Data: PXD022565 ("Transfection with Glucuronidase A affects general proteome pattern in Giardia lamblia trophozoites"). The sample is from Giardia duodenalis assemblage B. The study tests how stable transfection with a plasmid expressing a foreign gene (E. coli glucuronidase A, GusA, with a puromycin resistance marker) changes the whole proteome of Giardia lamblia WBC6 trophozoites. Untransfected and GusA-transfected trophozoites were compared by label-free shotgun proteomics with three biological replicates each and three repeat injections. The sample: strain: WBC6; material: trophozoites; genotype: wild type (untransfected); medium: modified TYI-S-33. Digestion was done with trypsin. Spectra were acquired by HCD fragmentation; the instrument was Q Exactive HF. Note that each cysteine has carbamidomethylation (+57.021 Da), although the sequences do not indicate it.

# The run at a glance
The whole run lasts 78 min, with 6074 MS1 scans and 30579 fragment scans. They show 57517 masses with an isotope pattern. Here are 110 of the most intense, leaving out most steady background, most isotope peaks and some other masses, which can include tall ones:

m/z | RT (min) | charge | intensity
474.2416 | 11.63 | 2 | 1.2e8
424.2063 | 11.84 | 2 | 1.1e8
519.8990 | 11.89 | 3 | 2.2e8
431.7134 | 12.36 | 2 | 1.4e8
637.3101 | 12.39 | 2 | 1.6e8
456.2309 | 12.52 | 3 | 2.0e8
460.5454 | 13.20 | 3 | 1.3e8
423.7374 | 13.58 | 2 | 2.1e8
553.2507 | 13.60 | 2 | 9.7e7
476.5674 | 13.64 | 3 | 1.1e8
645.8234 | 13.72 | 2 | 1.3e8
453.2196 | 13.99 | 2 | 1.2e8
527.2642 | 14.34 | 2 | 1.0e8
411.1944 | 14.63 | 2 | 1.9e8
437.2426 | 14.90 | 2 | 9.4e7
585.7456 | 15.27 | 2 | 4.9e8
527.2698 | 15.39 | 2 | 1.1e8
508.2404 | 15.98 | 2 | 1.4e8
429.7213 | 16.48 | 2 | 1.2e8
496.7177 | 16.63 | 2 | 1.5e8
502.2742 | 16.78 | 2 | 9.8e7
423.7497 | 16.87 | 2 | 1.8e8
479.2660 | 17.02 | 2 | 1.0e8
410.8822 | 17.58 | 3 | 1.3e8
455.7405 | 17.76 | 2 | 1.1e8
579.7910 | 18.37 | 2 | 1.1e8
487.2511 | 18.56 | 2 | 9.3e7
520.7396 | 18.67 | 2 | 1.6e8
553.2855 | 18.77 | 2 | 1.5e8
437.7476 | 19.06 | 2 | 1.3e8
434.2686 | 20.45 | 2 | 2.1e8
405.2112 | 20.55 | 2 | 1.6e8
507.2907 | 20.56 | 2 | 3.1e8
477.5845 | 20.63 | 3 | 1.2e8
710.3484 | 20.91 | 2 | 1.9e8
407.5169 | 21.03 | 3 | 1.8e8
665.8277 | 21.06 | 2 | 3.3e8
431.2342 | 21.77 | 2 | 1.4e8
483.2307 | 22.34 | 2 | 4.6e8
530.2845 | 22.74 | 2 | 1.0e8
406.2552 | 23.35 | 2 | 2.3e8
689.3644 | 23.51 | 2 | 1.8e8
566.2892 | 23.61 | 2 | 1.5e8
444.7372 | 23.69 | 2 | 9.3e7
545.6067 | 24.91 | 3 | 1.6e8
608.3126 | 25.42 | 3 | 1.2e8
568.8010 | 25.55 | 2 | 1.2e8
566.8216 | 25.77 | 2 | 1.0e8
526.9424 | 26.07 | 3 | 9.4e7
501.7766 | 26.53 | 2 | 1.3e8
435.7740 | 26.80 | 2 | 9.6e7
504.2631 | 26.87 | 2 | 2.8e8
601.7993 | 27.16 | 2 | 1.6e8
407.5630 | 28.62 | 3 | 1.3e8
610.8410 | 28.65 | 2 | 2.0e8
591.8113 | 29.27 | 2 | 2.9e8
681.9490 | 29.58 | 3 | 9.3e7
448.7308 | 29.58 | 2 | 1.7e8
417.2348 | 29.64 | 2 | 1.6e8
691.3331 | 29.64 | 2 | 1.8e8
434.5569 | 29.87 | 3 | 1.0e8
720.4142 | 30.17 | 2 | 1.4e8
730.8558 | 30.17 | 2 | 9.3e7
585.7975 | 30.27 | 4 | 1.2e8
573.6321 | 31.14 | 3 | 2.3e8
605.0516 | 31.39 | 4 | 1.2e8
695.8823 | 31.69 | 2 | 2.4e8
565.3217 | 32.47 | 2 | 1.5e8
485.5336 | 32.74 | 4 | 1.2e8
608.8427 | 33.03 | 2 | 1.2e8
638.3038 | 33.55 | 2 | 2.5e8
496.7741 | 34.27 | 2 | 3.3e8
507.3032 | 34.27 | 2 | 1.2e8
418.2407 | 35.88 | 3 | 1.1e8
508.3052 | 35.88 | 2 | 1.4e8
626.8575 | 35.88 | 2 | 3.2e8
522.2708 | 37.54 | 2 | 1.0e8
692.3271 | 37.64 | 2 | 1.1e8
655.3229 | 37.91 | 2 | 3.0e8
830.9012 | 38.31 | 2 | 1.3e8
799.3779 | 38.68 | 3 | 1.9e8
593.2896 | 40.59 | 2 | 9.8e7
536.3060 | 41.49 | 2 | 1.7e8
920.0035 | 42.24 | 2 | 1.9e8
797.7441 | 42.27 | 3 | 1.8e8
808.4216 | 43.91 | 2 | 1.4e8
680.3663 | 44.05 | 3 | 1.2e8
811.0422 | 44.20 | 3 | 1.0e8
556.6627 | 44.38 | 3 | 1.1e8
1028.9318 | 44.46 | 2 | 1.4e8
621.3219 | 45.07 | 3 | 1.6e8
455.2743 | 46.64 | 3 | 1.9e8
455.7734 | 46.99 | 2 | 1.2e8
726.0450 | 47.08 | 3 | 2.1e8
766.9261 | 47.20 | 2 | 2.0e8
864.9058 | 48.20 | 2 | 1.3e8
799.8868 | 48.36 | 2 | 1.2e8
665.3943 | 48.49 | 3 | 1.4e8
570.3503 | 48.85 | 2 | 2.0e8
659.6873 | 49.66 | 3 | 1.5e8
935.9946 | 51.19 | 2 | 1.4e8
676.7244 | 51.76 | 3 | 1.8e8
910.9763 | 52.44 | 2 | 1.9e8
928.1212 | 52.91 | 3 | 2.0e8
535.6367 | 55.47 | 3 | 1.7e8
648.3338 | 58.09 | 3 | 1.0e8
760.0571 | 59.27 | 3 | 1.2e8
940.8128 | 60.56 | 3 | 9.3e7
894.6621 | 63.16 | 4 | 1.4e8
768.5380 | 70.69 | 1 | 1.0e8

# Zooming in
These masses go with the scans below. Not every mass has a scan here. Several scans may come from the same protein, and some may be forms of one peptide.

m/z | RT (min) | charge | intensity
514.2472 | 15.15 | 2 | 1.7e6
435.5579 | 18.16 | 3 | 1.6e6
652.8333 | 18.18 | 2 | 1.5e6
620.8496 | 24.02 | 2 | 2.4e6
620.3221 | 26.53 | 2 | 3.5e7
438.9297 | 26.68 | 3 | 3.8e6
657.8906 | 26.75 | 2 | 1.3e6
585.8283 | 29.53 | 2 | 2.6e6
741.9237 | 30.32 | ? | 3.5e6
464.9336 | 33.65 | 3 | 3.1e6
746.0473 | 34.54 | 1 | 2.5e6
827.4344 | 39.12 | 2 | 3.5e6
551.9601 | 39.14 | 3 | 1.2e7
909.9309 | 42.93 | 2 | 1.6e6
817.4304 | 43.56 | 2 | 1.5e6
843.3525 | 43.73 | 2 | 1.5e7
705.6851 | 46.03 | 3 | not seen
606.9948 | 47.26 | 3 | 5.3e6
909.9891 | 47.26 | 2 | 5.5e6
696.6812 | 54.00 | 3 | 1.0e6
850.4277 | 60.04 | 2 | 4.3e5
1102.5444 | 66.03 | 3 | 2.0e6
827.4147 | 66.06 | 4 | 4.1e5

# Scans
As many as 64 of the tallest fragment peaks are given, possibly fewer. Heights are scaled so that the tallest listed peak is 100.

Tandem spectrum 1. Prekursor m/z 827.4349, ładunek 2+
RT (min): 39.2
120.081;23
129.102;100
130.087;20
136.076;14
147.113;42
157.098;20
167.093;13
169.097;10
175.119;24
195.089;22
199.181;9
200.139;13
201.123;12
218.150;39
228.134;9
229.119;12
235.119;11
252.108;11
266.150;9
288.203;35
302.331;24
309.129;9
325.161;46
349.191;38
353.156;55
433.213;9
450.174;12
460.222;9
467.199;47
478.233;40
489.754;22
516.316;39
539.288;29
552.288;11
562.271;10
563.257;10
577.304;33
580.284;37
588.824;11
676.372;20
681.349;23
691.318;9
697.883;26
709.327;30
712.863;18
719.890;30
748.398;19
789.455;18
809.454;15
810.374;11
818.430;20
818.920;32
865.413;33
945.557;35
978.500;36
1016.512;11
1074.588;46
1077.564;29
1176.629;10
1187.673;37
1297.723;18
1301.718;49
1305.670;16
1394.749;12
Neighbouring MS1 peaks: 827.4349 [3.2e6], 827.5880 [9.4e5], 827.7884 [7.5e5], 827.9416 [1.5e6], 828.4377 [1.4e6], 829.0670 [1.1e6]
Explained peaks: y1 +K (147.11) | y2 +A (218.15) | y3 +M (349.19) | y4 +E (478.23) | y5 +V (577.30) | y6 +V (676.37) | y7 +I (789.46) | y10 +EGV (1074.59) | y11 +L (1187.67) | y12 +N (1301.72) | y13(2+) +H (719.89) | y14(2+) +G (748.40) | b4 (353.16) | b5 +N (467.20) | b6 +L (580.28) | b7 +E (709.33) | b9 +GV (865.41) | b9(2+) (433.21) | b10 +I (978.50) | b10(2+) (489.75) | b11 +V (1077.56) | b11(2+) (539.29) | b12 +V (1176.63) | b12(2+) (588.82) | b13 +E (1305.67) | y1-H2O (129.10) | y1-NH3 (130.09) | y2-H2O (200.14) | y2-NH3 (201.12) | y4-H2O (460.22) | b5-NH3 (450.17) | b6-H2O (562.27) | b6-NH3 (563.26) | b7-H2O (691.32) | a4 (325.16) | a6 (552.29) | p-H2O(2+) (818.43) | p-NH3(2+) (818.92) | GV internal (157.10) | GH-CO internal (167.09) | GH internal (195.09) | NL internal (228.13) | VE internal (229.12) | HN internal (252.11) | GHN internal (309.13)
Best hit: SAGHNLEGVIVVEMAK
Match probability: 99%
Not ruled out: nothing close

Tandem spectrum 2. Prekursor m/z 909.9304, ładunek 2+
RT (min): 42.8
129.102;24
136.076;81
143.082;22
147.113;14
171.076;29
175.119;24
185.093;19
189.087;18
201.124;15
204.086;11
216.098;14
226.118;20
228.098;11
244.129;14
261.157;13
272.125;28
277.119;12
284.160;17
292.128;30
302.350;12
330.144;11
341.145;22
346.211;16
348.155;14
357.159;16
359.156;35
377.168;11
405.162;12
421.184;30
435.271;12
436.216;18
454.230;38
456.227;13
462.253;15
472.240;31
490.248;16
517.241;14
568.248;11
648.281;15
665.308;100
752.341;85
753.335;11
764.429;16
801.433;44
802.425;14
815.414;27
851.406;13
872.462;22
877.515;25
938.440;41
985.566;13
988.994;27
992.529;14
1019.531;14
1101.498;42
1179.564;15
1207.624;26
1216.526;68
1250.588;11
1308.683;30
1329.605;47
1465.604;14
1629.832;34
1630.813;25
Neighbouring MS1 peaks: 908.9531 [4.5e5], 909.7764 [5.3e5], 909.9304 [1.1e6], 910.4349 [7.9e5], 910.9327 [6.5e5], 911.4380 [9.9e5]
Explained peaks: y1 +K (147.11) | y2 +N (261.16) | y3 +C (421.18) | y4 +F (568.25) | y5 +P (665.31) | y6 +S (752.34) | y7 +V (851.41) | y8 +S (938.44) | y9 +Y (1101.50) | y10 +D (1216.53) | y11 +I (1329.61) | b2 +ST (189.09) | b4 +TS (377.17) | b5 +L (490.25) | y1-H2O (129.10) | y2-NH3 (244.13) | y5-NH3 (648.28) | b2-H2O (171.08) | b3-H2O (272.13) | b4-H2O (359.16) | b5-H2O (472.24) | a5 (462.25) | SP internal (185.09) | SL internal (201.12) | VSP internal (284.16) | imm(Y) (136.08)
Best hit: STTSLIDYSVSPFCNK
Match probability: 99%
Not ruled out: nothing close

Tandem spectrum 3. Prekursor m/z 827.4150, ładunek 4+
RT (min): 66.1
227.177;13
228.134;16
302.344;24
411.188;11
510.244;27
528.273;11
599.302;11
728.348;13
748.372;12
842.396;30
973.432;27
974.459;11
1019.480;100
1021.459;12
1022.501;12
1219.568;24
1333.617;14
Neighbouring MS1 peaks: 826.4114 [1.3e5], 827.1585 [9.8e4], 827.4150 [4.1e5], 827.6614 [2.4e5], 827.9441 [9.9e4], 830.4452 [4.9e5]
Explained peaks: y10 (1019.48) | y10(2+) (510.24) | b5 (599.30) | b6 +E (728.35) | b7 +N (842.40) | b8 +M (973.43) | b10 +FV (1219.57) | b11 +N (1333.62) | IL internal (227.18) | NI internal (228.13)
Best hit: RVDDLENMFVNIQEDGILAIPGAVESMSNK at M+2
Match probability: 60%
Not ruled out: nothing close

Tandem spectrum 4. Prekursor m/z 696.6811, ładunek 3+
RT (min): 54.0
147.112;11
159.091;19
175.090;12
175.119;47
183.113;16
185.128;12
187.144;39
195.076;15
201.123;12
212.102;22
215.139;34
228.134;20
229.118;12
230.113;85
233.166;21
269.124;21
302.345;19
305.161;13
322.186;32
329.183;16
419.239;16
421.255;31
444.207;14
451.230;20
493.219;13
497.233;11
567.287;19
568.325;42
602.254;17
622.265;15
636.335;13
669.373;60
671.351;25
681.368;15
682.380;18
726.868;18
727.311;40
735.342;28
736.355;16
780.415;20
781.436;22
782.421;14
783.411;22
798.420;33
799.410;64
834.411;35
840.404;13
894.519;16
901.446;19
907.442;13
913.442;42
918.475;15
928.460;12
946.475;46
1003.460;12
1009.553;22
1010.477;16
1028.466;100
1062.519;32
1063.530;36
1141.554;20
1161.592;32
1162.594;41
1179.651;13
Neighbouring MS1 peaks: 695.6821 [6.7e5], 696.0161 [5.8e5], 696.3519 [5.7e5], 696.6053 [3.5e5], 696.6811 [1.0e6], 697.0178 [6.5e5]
Explained peaks: y1 +R (175.12) | y2 +F (322.19) | y3 +V (421.26) | y4 +F (568.33) | y5 +T (669.37) | y6 +E (798.42) | y7 +D (913.44) | y8 +D (1028.47) | y9 +L (1141.55) | b6 (671.35) | b7 +Q (799.41) | b8 +F (946.48) | y2-NH3 (305.16) | b8-H2O (928.46)
Best hit: YSIHGLQFLDDETFVFR at M+1
Match probability: 99%
Not ruled out: nothing close

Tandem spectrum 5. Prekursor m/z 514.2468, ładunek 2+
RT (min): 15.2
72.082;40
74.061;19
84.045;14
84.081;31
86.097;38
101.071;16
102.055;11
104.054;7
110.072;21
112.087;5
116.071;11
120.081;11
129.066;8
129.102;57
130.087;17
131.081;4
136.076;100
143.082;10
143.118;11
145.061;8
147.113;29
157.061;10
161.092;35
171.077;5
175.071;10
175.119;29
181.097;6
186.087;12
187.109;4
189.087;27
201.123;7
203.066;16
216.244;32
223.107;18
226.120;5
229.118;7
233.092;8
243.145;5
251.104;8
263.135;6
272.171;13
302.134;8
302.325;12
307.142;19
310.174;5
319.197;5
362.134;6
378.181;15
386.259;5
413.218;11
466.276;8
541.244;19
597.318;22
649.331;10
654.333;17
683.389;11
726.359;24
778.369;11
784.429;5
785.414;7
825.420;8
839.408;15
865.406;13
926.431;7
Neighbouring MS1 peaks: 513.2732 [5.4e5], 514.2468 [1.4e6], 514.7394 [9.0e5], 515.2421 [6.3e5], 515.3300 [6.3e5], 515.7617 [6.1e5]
Explained peaks: y1 +K (147.11) | y2 +C (307.14) | y3 +A (378.18) | y4 +Y (541.24) | y5 +I (654.33) | y7 +GQ (839.41) | y8 +S (926.43) | b2 +TS (189.09) | y1-H2O (129.10) | y1-NH3 (130.09) | b2-H2O (171.08) | a1 (74.06) | a2 (161.09) | imm(Q-NH3) (84.05) | imm(K-NH3) (84.08) | imm(L/I) (86.10) | imm(Q) (101.07) | imm(Y) (136.08)
Best hit: TSGQIYACK
Match probability: 99%
Not ruled out: nothing close
Protein: non-specific serine/threonine protein kinase (QR46_0265, A0A132P051)

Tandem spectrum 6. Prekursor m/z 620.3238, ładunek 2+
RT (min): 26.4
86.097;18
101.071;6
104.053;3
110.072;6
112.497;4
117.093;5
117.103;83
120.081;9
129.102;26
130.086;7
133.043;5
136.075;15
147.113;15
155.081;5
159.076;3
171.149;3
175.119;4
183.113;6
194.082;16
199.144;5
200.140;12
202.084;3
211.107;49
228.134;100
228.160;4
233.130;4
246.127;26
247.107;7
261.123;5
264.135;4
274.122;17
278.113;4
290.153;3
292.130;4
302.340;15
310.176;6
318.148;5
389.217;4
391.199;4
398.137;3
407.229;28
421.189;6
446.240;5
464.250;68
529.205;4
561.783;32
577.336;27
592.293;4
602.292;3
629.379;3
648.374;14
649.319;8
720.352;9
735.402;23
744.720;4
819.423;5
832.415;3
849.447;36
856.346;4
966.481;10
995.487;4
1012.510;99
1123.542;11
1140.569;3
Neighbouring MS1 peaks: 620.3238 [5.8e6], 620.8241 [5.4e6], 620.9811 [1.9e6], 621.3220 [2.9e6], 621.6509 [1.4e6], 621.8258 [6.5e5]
Explained peaks: y1 +K (147.11) | y2 +Y (310.18) | y3 +P (407.23) | y4 +G (464.25) | y5 +L (577.34) | y6 +A (648.37) | y7 +S (735.40) | y8 +N (849.45) | y9 +Y (1012.51) | y10 +Q (1140.57) | b2 +VQ (228.13) | b3 +Y (391.20) | y1-H2O (129.10) | y1-NH3 (130.09) | y3-H2O (389.22) | y4-H2O (446.24) | y8-NH3 (832.42) | y9-NH3 (995.49) | y10-NH3 (1123.54) | y10-H2O(2+) (561.78) | b2-NH3 (211.11) | a2 (200.14) | GP internal (155.08) | SA internal (159.08) | NS internal (202.08) | PY-CO internal (233.13) | PY internal (261.12) | QY-CO internal (264.14) | YN internal (278.11) | QY internal (292.13) | imm(L/I) (86.10) | imm(Q) (101.07) | imm(Y) (136.08)
Best hit: VQYNSALGPYK
Match probability: 99%
Not ruled out: nothing close

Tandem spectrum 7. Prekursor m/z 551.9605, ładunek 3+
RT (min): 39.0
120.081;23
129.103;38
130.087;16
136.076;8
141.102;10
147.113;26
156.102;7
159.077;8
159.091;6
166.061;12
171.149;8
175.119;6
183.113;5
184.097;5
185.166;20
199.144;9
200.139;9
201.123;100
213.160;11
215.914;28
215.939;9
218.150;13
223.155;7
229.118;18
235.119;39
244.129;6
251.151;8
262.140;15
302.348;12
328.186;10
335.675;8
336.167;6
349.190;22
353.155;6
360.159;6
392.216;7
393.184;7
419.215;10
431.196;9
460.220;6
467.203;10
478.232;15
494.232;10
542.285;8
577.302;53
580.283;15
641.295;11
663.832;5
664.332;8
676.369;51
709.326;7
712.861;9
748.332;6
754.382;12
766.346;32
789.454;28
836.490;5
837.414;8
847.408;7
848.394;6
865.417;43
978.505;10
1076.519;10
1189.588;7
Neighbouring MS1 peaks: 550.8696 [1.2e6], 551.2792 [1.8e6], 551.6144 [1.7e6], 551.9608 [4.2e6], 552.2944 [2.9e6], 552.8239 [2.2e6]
The same neutral mass as scan 1, in a different charge state and at about the same time. Recurring here: scan 1's b10, y1, y2, y3, y4, y5, y6 and y7.
Explained peaks: y1 +K (147.11) | y2 +A (218.15) | y3 +M (349.19) | y4 +E (478.23) | y5 +V (577.30) | y6 +V (676.37) | y7 +I (789.45) | b2 +SA (159.08) | b4 +GH (353.16) | b5 +N (467.20) | b6 +L (580.28) | b7 +E (709.33) | b8 +G (766.35) | b9 +V (865.42) | b10 +I (978.51) | b15(2+) (754.38) | y1-H2O (129.10) | y1-NH3 (130.09) | y2-H2O (200.14) | y2-NH3 (201.12) | y4-H2O (460.22) | b8-H2O (748.33) | b9-H2O (847.41) | b9-NH3 (848.39) | VV-CO internal (171.15) | VI-CO internal (185.17) | VV internal (199.14) | VI internal (213.16) | VE internal (229.12) | VVE internal (328.19) | VEM internal (360.16) | VEMA internal (431.20) | HNLE internal (494.23)
Best hit: SAGHNLEGVIVVEMAK
Match probability: 99%
Not ruled out: nothing close

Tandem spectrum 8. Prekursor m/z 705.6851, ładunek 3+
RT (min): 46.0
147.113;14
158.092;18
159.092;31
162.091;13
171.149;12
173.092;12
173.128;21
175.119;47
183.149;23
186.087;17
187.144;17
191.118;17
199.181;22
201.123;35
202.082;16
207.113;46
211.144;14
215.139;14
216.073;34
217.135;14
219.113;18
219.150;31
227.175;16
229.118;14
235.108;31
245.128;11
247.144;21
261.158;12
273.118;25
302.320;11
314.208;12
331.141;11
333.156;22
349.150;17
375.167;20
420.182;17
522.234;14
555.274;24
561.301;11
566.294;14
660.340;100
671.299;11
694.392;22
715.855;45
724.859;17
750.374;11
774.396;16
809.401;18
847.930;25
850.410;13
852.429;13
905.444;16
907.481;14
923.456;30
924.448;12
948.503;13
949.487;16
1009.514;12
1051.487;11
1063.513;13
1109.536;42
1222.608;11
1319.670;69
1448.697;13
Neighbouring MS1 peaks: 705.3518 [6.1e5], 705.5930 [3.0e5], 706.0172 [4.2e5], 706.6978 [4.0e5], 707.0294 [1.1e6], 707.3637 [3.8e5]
Explained peaks: y1 +R (175.12) | y4 +YID (566.29) | y5 +K (694.39) | y7 +ND (923.46) | y8 +W (1109.54) | y8(2+) (555.27) | y9 +I (1222.61) | y10 +P (1319.67) | y10(2+) (660.34) | y11(2+) +E (724.86) | y12(2+) +V (774.40) | y13(2+) +F (847.93) | b2 +FS (235.11) | b3 +N (349.15) | b4 +A (420.18) | y1-NH3 (158.09) | y2-NH3 (273.12) | y7-H2O (905.44) | y11-H2O(2+) (715.86) | b3-H2O (331.14) | a2 (207.11) | PI-CO internal (183.15) | NA internal (186.09) | AF-CO internal (191.12) | VE-CO internal (201.12) | SN internal (202.08) | PI internal (211.14) | AF internal (219.11) | FV-CO internal (219.15) | VE internal (229.12) | FV internal (247.14) | NAF internal (333.16) | imm(W) (159.09)
Best hit: FSNAFVEPIWNDKYIDR at M+1
Match probability: 99%
Not ruled out: nothing close
Protein: glucose-6-phosphate dehydrogenase (NADP(+)) (QR46_0716, A0A132NYY8)

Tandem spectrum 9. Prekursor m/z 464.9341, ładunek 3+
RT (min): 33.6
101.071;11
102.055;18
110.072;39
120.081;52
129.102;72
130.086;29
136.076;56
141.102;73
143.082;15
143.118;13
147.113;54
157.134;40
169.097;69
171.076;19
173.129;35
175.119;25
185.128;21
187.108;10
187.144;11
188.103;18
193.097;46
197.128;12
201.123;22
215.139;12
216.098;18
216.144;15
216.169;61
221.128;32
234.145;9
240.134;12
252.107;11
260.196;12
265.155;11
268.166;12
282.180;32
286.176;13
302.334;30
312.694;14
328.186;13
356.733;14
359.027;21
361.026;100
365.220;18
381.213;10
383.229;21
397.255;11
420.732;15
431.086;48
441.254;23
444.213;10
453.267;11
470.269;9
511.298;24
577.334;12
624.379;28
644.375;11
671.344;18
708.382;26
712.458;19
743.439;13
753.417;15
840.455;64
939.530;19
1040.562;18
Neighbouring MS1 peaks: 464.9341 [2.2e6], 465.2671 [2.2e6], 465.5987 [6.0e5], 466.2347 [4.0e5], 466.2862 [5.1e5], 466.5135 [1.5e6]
Explained peaks: y1 +K (147.11) | y2 +I (260.20) | y3 +H (397.26) | y4 +N (511.30) | y5 +L (624.38) | y5(2+) (312.69) | y6 +E (753.42) | y7 +S (840.46) | y7(2+) (420.73) | y8 +V (939.53) | y8(2+) (470.27) | y9 +T (1040.56) | y10(2+) +L (577.33) | y12(3+) +PA (441.25) | b2 +AP (169.10) | b3 +A (240.13) | y1-H2O (129.10) | y1-NH3 (130.09) | a2 (141.10) | ALT-H2O internal (268.17) | PAL internal (282.18) | ALT internal (286.18) | PALT internal (383.23) | imm(E) (102.06) | imm(H) (110.07)
Best hit: APALTVSELNHIK
Match probability: 99%
Not ruled out: nothing close
Protein: Cathepsin B-like cysteine proteinase (QR46_3020, A0A132NSA5)

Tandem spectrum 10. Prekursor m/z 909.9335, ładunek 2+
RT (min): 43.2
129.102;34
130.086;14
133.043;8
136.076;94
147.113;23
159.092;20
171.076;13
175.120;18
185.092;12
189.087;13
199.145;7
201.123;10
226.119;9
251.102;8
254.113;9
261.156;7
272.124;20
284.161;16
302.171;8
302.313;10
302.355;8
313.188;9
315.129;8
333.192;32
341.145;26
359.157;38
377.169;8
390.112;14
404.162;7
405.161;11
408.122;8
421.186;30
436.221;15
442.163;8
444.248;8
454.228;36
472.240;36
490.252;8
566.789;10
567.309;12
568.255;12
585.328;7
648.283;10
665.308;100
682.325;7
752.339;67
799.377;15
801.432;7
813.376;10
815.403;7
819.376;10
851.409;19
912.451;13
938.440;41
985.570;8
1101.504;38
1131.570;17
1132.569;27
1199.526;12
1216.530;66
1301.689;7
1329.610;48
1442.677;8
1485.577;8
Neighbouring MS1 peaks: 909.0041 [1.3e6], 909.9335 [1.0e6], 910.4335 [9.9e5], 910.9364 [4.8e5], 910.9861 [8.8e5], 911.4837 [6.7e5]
The same precursor as scan 2 and at about the same time. Recurring here: scan 2's y4, y5, y6, y7, y8, y9, y10 and y11.
Explained peaks: y1 +K (147.11) | y2 +N (261.16) | y3 +C (421.19) | y4 +F (568.26) | y5 +P (665.31) | y6 +S (752.34) | y7 +V (851.41) | y8 +S (938.44) | y9 +Y (1101.50) | y10 +D (1216.53) | y11 +I (1329.61) | b2 +ST (189.09) | b4 +TS (377.17) | b5 +L (490.25) | y1-H2O (129.10) | y1-NH3 (130.09) | y3-NH3 (404.16) | y5-NH3 (648.28) | b2-H2O (171.08) | b3-H2O (272.12) | b4-H2O (359.16) | b5-H2O (472.24) | b6-H2O (585.33) | SP internal (185.09) | SL internal (201.12) | YS internal (251.10) | VSP internal (284.16) | TSL internal (302.17) | PFC internal (405.16) | imm(C(cam)) (133.04) | imm(Y) (136.08)
Best hit: STTSLIDYSVSPFCNK
Match probability: 99%
Not ruled out: nothing close

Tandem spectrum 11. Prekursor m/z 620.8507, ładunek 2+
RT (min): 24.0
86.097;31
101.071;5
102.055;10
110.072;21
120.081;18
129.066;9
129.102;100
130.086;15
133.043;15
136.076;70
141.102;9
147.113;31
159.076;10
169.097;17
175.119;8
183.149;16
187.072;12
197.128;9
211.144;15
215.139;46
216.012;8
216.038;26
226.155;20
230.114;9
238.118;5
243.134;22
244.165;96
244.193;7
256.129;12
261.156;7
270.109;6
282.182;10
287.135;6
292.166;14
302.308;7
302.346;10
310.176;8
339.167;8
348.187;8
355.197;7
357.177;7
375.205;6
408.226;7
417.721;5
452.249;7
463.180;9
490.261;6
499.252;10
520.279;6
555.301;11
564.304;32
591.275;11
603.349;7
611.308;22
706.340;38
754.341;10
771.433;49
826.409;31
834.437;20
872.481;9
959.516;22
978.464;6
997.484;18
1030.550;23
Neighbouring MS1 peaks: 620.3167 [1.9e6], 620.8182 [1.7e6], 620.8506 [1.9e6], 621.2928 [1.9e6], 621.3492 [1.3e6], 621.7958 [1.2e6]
Explained peaks: y1 +K (147.11) | y2 +N (261.16) | y3 +S (348.19) | y5 +AA (490.26) | y6 +L (603.35) | y8 +PA (771.43) | y9 +T (872.48) | y10 +S (959.52) | y11 +A (1030.55) | y12(2+) +P (564.30) | b2 +LP (211.14) | b3 +A (282.18) | y1-H2O (129.10) | y1-NH3 (130.09) | y12-H2O(2+) (555.30) | b5-H2O (452.25) | a2 (183.15) | AAS internal (230.11) | PAS-H2O internal (238.12) | PAS internal (256.13) | PAST internal (357.18) | imm(L/I) (86.10)
Best hit: LPASTPALAASNK
Match probability: 99%
Not ruled out: nothing close

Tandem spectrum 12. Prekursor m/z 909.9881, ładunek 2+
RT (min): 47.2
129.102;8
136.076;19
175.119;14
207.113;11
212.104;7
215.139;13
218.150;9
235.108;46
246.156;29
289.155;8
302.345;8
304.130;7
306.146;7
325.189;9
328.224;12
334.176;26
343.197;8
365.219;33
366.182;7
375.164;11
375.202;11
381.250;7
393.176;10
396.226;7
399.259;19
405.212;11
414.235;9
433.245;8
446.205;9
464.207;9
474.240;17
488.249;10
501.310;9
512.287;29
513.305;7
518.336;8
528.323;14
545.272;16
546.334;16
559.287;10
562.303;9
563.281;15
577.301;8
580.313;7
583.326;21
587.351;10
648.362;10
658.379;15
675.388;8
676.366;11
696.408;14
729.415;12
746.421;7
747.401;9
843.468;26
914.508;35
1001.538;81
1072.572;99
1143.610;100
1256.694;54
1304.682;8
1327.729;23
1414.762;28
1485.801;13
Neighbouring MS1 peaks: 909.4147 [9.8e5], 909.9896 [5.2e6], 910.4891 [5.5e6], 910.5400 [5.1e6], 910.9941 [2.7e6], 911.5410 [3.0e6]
Explained peaks: y1 +R (175.12) | y2 +A (246.16) | y3 +E (375.20) | y5 +LV (587.35) | y8 +NAA (843.47) | y9 +A (914.51) | y10 +S (1001.54) | y11 +A (1072.57) | y12 +A (1143.61) | y13 +L (1256.69) | y14 +A (1327.73) | y15 +S (1414.76) | y16 +A (1485.80) | b2 +YA (235.11) | b3 +V (334.18) | b4 +A (405.21) | b6 +SA (563.28) | b7 +L (676.37) | b8 +A (747.40) | b6-H2O (545.27) | a2 (207.11) | ASAL internal (343.20) | imm(Y) (136.08)
Best hit: YAVASALAASANAALVEAR
Match probability: 99%
Not ruled out: nothing close

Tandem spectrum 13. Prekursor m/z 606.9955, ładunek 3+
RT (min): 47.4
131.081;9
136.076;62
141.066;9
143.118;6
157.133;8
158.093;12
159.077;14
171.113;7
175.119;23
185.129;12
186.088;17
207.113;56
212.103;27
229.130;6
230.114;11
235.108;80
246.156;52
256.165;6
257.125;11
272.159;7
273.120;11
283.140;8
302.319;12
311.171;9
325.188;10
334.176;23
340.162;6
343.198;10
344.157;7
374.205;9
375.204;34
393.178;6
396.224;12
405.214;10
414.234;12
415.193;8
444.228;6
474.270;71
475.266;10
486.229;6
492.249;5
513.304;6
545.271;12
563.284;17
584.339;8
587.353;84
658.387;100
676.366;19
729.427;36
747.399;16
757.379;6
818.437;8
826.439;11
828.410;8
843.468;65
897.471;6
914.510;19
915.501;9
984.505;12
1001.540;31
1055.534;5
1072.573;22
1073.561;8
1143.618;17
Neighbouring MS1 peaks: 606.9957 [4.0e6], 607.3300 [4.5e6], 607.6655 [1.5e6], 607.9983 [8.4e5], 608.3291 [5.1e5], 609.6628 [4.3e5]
Same neutral mass as scan 12, in a different charge state and at about the same time. Shared peaks include that scan's y2, y3, y5, y8, y9, y10, y11 and y12.
Explained peaks: y1 +R (175.12) | y2 +A (246.16) | y3 +E (375.20) | y4 +V (474.27) | y5 +L (587.35) | y6 +A (658.39) | y7 +A (729.43) | y8 +N (843.47) | y9 +A (914.51) | y10 +S (1001.54) | y11 +A (1072.57) | y12 +A (1143.62) | b2 +YA (235.11) | b3 +V (334.18) | b4 +A (405.21) | b5 +S (492.25) | b6 +A (563.28) | b7 +L (676.37) | b8 +A (747.40) | b9 +A (818.44) | y1-NH3 (158.09) | y2-NH3 (229.13) | y8-NH3 (826.44) | y9-NH3 (897.47) | y10-NH3 (984.51) | b6-H2O (545.27) | a2 (207.11) | AS-CO internal (131.08) | AS-H2O internal (141.07) | AV-CO internal (143.12) | AL-CO internal (157.13) | AS internal (159.08) | AV internal (171.11) | AL internal (185.13) | AN internal (186.09) | ASA-H2O internal (212.10) | ASA internal (230.11) | ALA internal (256.17) | ANA internal (257.13) | SAL internal (272.16) | SAN internal (273.12) | ASAL internal (343.20) | ASAN internal (344.16) | imm(Y) (136.08)
Best hit: YAVASALAASANAALVEAR
Match probability: 99%
Not ruled out: nothing close

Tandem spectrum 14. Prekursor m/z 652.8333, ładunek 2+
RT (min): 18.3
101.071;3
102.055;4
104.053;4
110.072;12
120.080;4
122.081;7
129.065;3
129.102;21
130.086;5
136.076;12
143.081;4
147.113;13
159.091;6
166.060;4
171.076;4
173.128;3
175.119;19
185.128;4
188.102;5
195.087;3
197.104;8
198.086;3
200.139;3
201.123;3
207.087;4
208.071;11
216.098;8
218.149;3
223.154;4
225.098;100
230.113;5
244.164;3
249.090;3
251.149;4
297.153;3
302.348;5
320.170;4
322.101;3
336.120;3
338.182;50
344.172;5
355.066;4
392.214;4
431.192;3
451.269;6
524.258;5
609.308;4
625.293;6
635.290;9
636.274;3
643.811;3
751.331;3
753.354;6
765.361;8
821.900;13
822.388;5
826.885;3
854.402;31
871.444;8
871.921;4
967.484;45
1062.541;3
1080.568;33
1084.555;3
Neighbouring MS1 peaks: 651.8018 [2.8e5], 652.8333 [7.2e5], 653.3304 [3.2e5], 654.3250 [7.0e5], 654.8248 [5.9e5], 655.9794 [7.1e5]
Explained peaks: y1 +R (175.12) | y5 (625.29) | y6 +Q (753.35) | y7 +T (854.40) | y8 +I (967.48) | y9 +I (1080.57) | b2 +SH (225.10) | b3 +I (338.18) | b4 +I (451.27) | b2-H2O (207.09) | b3-H2O (320.17) | a2 (197.10) | QS-CO internal (188.10) | QS-H2O internal (198.09) | QS internal (216.10) | HI-CO internal (223.15) | TQ internal (230.11) | HI internal (251.15) | imm(Q) (101.07) | imm(E) (102.06) | imm(H) (110.07) | imm(Y) (136.08)
Best hit: SHIITQSAYER
Match probability: 99%
Not ruled out: nothing close
Protein: glucose-6-phosphate dehydrogenase (NADP(+)) (QR46_0716, A0A132NYY8)

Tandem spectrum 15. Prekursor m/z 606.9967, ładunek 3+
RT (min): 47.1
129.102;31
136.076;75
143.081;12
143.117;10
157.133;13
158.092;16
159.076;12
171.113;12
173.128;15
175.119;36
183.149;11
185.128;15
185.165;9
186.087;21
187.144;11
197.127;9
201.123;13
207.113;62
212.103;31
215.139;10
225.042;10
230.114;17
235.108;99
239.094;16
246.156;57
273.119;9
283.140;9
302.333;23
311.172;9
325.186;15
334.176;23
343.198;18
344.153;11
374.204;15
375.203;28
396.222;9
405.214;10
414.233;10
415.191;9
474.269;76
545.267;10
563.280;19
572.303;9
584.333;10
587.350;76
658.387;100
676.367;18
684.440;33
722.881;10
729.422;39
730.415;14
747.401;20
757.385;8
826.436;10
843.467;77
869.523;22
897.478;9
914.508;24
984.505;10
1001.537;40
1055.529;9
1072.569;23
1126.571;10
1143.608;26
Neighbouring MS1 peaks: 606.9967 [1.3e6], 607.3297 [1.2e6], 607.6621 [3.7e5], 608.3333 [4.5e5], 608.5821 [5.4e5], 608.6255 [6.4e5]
Same precursor as scan 13 and at about the same time. Recurring here: scan 13's y5, y6, y7, y8, y9, y10, y11 and y12.
Explained peaks: y1 +R (175.12) | y2 +A (246.16) | y3 +E (375.20) | y4 +V (474.27) | y5 +L (587.35) | y6 +A (658.39) | y7 +A (729.42) | y8 +N (843.47) | y9 +A (914.51) | y10 +S (1001.54) | y11 +A (1072.57) | y12 +A (1143.61) | y12(2+) (572.30) | b2 +YA (235.11) | b3 +V (334.18) | b4 +A (405.21) | b6 +SA (563.28) | b7 +L (676.37) | b8 +A (747.40) | y1-NH3 (158.09) | y8-NH3 (826.44) | y9-NH3 (897.48) | y10-NH3 (984.51) | y12-NH3 (1126.57) | b6-H2O (545.27) | a2 (207.11) | AA internal (143.08) | AV-CO internal (143.12) | AL-CO internal (157.13) | AS internal (159.08) | AV internal (171.11) | AL internal (185.13) | AN internal (186.09) | ASA-H2O internal (212.10) | ASA internal (230.11) | SAN internal (273.12) | ASAL internal (343.20) | imm(Y) (136.08)
Best hit: YAVASALAASANAALVEAR
Match probability: 99%
Not ruled out: nothing close

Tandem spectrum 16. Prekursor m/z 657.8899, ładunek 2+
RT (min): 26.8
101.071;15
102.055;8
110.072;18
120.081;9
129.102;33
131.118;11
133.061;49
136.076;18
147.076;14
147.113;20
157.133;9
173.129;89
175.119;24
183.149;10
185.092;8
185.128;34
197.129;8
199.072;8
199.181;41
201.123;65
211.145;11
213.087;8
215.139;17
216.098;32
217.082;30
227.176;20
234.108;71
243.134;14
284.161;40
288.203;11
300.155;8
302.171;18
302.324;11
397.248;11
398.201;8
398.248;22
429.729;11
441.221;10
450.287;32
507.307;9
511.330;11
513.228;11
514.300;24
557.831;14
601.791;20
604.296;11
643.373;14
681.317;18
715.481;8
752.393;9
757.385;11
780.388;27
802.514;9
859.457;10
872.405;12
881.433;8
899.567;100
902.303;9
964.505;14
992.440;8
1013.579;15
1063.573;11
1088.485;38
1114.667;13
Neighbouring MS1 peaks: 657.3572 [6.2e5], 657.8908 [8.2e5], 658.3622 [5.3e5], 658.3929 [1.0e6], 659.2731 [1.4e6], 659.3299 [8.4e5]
Explained peaks: y1 +K (147.11) | y6 (715.48) | y7 +S (802.51) | y8 +P (899.57) | y8(2+) (450.29) | y9(2+) +N (507.31) | y10 +T (1114.67) | y10(2+) (557.83) | b2 +SL (201.12) | b3 +T (302.17) | y1-H2O (129.10) | b3-H2O (284.16) | b4-H2O (398.20) | a2 (173.13)
Best hit: SLTNPSTVVLRK
Match probability: 99%
Not ruled out: nothing close

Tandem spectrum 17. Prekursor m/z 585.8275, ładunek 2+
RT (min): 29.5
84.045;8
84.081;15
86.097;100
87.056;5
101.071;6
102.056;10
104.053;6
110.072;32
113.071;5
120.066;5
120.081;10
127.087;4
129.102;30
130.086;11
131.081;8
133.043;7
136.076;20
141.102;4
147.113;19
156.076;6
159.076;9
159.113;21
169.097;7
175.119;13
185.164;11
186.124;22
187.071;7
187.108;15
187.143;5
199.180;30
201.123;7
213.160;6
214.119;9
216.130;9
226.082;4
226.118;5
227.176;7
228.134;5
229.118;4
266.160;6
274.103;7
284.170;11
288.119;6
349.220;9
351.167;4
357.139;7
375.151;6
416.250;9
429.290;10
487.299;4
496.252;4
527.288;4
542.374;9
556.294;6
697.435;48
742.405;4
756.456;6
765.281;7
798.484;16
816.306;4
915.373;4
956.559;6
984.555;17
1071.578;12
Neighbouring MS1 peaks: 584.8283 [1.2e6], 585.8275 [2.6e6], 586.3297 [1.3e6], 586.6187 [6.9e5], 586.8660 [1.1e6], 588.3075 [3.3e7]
Explained peaks: y1 +R (175.12) | y4 +QLA (487.30) | y6 +PL (697.44) | y6(2+) (349.22) | y7 +T (798.48) | y9 +GE (984.56) | y10 +S (1071.58) | b2 +VS (187.11) | y10-H2O(2+) (527.29) | b2-H2O (169.10) | b3-H2O (226.12) | a2 (159.11) | SGE internal (274.10) | GET internal (288.12) | SGET internal (375.15) | imm(E-H2O) (84.05) | imm(L/I) (86.10) | imm(Q) (101.07) | imm(E) (102.06)
Best hit: VSGETPLQLAR
Match probability: 99%
Not ruled out: nothing close
Protein: non-specific serine/threonine protein kinase (QR46_0265, A0A132P051)

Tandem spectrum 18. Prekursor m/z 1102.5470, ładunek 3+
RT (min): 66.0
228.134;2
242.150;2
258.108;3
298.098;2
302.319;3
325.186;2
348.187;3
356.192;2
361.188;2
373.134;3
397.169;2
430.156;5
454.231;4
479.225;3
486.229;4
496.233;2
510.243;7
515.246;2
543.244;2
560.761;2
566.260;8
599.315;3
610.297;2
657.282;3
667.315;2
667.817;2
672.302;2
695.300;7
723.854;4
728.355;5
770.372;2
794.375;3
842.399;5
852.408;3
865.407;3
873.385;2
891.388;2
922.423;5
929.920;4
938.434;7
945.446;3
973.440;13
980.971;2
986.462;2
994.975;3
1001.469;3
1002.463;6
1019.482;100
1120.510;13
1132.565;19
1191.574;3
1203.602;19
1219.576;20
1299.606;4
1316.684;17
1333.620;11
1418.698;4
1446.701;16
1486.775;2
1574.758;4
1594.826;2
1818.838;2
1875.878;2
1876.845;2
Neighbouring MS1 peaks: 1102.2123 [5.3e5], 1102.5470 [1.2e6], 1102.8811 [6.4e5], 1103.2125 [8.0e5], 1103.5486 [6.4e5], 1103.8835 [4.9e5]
Explained peaks: y3 +SNK (348.19) | y4 +M (479.23) | y5 +S (566.26) | y6 +E (695.30) | y7 +V (794.38) | y8 +A (865.41) | y9 +G (922.42) | y10 +P (1019.48) | y10(2+) (510.24) | y11 +I (1132.57) | y12 +A (1203.60) | y13 +L (1316.68) | y15 +GI (1486.78) | b4 (486.23) | b5 +L (599.32) | b6 +E (728.36) | b7 +N (842.40) | b8 +M (973.44) | b9 +F (1120.51) | b9(2+) (560.76) | b10 +V (1219.58) | b10(2+) (610.30) | b11 +N (1333.62) | b11(2+) (667.32) | b12 +I (1446.70) | b12(2+) (723.85) | b13 +Q (1574.76) | b14(2+) +E (852.41) | b15 +D (1818.84) | b16(2+) +G (938.43) | b17(2+) +I (994.98) | y10-H2O (1001.47) | y10-NH3 (1002.46) | b16-NH3(2+) (929.92) | b17-NH3(2+) (986.46) | a8 (945.45) | a10 (1191.57) | NI internal (228.13) | IQ internal (242.15) | QE internal (258.11) | PGAV internal (325.19) | NIQ internal (356.19) | FVN internal (361.19) | QED internal (373.13) | QEDG internal (430.16) | PGAVE internal (454.23) | b11(2+)+i (667.82)
Best hit: RVDDLENMFVNIQEDGILAIPGAVESMSNK at M+1
Match probability: 99%
Not ruled out: nothing close

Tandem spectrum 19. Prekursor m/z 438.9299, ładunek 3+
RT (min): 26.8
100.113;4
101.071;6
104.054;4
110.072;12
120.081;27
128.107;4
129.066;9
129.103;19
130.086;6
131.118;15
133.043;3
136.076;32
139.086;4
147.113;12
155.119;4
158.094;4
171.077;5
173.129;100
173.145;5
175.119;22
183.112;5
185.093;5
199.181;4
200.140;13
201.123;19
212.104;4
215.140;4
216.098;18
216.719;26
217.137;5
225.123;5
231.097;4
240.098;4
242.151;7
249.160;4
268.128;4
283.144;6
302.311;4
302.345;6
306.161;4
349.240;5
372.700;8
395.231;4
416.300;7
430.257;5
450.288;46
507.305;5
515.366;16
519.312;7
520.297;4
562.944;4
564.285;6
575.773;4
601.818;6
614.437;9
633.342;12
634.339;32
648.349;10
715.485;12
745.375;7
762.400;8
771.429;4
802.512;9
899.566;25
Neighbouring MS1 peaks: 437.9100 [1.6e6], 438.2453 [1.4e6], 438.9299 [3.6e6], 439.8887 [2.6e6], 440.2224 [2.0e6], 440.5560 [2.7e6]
The same neutral mass as scan 16, at another charge and at about the same time. Recurring here: scan 16's b2, y1, y6, y7, y8, y8(2+) and y9(2+).
Explained peaks: y1 +K (147.11) | y3 +LR (416.30) | y4 +V (515.37) | y5 +V (614.44) | y6 +T (715.49) | y7 +S (802.51) | y8 +P (899.57) | y8(2+) (450.29) | y9(2+) +N (507.31) | b2 +SL (201.12) | y1-H2O (129.10) | y1-NH3 (130.09) | y3-NH3(2+) (200.14) | y6-H2O(2+) (349.24) | b2-H2O (183.11) | a2 (173.13) | PS internal (185.09) | NP internal (212.10) | LT internal (215.14) | TN internal (216.10)
Best hit: SLTNPSTVVLRK
Match probability: 99%
Not ruled out: nothing close

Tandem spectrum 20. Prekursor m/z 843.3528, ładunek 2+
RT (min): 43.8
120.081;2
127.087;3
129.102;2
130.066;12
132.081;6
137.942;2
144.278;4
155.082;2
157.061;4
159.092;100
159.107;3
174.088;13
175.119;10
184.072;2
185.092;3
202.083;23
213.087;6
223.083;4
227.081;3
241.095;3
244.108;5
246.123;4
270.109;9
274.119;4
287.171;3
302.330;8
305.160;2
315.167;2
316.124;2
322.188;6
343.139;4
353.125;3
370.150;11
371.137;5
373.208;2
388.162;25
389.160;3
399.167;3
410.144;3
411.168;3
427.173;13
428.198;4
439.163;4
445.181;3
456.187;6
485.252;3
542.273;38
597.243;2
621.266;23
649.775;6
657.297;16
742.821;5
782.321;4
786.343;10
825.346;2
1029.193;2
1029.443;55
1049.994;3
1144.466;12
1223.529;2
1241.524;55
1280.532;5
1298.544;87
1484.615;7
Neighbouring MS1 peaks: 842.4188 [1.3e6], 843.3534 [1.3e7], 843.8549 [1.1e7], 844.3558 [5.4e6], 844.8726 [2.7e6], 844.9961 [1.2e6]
Explained peaks: y1 +R (175.12) | y2 +F (322.19) | y3 +Y (485.25) | y4 +G (542.27) | y5 +D (657.30) | y6 +E (786.34) | y8 +WG (1029.44) | y9 +D (1144.47) | y10 +P (1241.52) | y10(2+) (621.27) | y11 +G (1298.54) | y11(2+) (649.78) | y12 +W (1484.62) | y12(2+) (742.82) | b2 +NS (202.08) | b3 +W (388.16) | b4 +G (445.18) | y2-NH3 (305.16) | y11-H2O (1280.53) | b2-H2O (184.07) | b3-H2O (370.15) | b3-NH3 (371.14) | b4-H2O (427.17) | a2 (174.09) | GP-CO internal (127.09) | GP internal (155.08) | PD-CO internal (185.09) | PD internal (213.09) | WG internal (244.11) | SW-CO internal (246.12) | GPD internal (270.11) | SW internal (274.12) | PDW internal (399.17) | WGPD internal (456.19) | imm(F) (120.08) | imm(W) (159.09)
Best hit: NSWGPDWGEDGYFR
Match probability: 99%
Not ruled out: nothing close
Protein: Cathepsin B-like cysteine proteinase (QR46_3020, A0A132NSA5)

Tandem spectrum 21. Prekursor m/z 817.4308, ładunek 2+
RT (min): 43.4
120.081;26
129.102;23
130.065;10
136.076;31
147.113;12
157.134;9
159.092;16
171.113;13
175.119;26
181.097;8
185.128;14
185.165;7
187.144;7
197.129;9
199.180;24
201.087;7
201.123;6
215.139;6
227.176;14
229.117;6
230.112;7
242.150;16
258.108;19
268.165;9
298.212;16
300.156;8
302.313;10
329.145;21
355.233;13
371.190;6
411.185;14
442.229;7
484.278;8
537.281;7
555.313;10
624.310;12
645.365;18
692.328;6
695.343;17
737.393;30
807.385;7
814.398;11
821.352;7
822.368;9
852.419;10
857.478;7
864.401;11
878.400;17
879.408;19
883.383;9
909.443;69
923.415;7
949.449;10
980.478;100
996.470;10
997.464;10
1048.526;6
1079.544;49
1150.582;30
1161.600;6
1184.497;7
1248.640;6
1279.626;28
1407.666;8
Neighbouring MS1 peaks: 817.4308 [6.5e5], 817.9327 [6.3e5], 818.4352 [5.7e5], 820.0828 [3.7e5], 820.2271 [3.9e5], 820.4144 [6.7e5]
Explained peaks: y1 +R (175.12) | y4 +NFT (537.28) | y5 +S (624.31) | y6 +L (737.39) | y7 +D (852.42) | y8 +G (909.44) | y9 +A (980.48) | y10 +V (1079.54) | y11 +A (1150.58) | y12 +E (1279.63) | b2 +LL (227.18) | b3 +Q (355.23) | b4 +E (484.28) | b5 +A (555.31) | y13-H2O(2+) (695.34) | a2 (199.18) | AV internal (171.11) | EA internal (201.09) | LS internal (201.12) | DL internal (229.12) | QE-CO internal (230.11) | LQ internal (242.15) | QE internal (258.11) | EAV internal (300.16) | QEA internal (329.15) | LQE internal (371.19) | LQEA internal (442.23) | imm(F) (120.08)
Best hit: LLQEAVAGDLSNFTR
Match probability: 99%
Not ruled out: nothing close
Protein: glucose-6-phosphate dehydrogenase (NADP(+)) (QR46_0716, A0A132NYY8)

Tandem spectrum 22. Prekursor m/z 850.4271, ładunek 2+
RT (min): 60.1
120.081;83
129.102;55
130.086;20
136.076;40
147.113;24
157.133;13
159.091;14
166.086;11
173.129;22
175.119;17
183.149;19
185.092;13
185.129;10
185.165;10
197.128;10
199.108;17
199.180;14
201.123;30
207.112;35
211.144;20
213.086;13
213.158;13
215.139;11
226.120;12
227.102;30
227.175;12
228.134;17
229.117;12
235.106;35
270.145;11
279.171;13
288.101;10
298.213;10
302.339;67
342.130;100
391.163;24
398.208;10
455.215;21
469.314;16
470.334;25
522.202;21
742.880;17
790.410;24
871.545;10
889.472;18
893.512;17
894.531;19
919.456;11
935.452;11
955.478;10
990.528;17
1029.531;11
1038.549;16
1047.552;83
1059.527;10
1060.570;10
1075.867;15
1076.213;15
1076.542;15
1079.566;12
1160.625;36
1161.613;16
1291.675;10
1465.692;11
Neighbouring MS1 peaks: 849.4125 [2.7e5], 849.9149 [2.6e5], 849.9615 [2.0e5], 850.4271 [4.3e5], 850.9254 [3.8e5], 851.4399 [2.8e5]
Explained peaks: y1 +K (147.11) | y6 (790.41) | y7 +V (889.47) | y8 +T (990.53) | y9 +G (1047.55) | y10 +I (1160.63) | y11 +M (1291.68) | b2 +SF (235.11) | y1-H2O (129.10) | y1-NH3 (130.09) | y9-H2O (1029.53) | b4-H2O (391.16) | b5-H2O (522.20) | a2 (207.11) | imm(F) (120.08)
Best hit: SFSSMIGTVCQLLEK
Match probability: 99%
Not ruled out: nothing close

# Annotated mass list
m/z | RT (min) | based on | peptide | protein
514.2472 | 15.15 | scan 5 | TSGQIYACK | non-specific serine/threonine protein kinase (A0A132P051)
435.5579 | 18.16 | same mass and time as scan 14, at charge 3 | SHIITQSAYER | glucose-6-phosphate dehydrogenase (NADP(+)) (A0A132NYY8)
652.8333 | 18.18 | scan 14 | SHIITQSAYER | glucose-6-phosphate dehydrogenase (NADP(+)) (A0A132NYY8)
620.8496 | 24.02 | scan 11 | LPASTPALAASNK | -
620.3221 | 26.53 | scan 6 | VQYNSALGPYK | -
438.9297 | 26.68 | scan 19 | SLTNPSTVVLRK | -
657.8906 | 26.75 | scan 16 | SLTNPSTVVLRK | -
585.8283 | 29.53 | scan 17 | VSGETPLQLAR | non-specific serine/threonine protein kinase (A0A132P051)
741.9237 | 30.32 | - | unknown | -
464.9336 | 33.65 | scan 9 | APALTVSELNHIK | Cathepsin B-like cysteine proteinase (A0A132NSA5)
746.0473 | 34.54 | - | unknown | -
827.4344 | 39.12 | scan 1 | SAGHNLEGVIVVEMAK | -
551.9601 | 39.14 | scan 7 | SAGHNLEGVIVVEMAK | -
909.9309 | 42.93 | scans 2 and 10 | STTSLIDYSVSPFCNK | -
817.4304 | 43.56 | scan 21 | LLQEAVAGDLSNFTR | glucose-6-phosphate dehydrogenase (NADP(+)) (A0A132NYY8)
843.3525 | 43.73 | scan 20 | NSWGPDWGEDGYFR | Cathepsin B-like cysteine proteinase (A0A132NSA5)
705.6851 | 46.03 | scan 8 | FSNAFVEPIWNDKYIDR at M+1 | glucose-6-phosphate dehydrogenase (NADP(+)) (A0A132NYY8)
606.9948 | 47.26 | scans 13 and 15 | YAVASALAASANAALVEAR | -
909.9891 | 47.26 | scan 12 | YAVASALAASANAALVEAR | -
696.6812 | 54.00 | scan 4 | YSIHGLQFLDDETFVFR at M+1 | -
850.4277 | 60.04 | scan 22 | SFSSMIGTVCQLLEK | -
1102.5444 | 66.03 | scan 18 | RVDDLENMFVNIQEDGILAIPGAVESMSNK at M+1 | -
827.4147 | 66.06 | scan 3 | RVDDLENMFVNIQEDGILAIPGAVESMSNK at M+2 (uncertain) | -

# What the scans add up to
- Scans 5 and 17: 2 peptides of non-specific serine/threonine protein kinase (QR46_0265, A0A132P051). These scans cover residues 45-53 and 566-576 of its 599 residues.
- Scans 8, 14 and 21: 3 peptides of glucose-6-phosphate dehydrogenase (NADP(+)) (QR46_0716, A0A132NYY8). These scans cover residues 200-216 and 421-446 of its 742 residues.
- Scans 9 and 20: 2 peptides of Cathepsin B-like cysteine proteinase (QR46_3020, A0A132NSA5). These scans cover residues 32-44 and 285-298 of its 319 residues.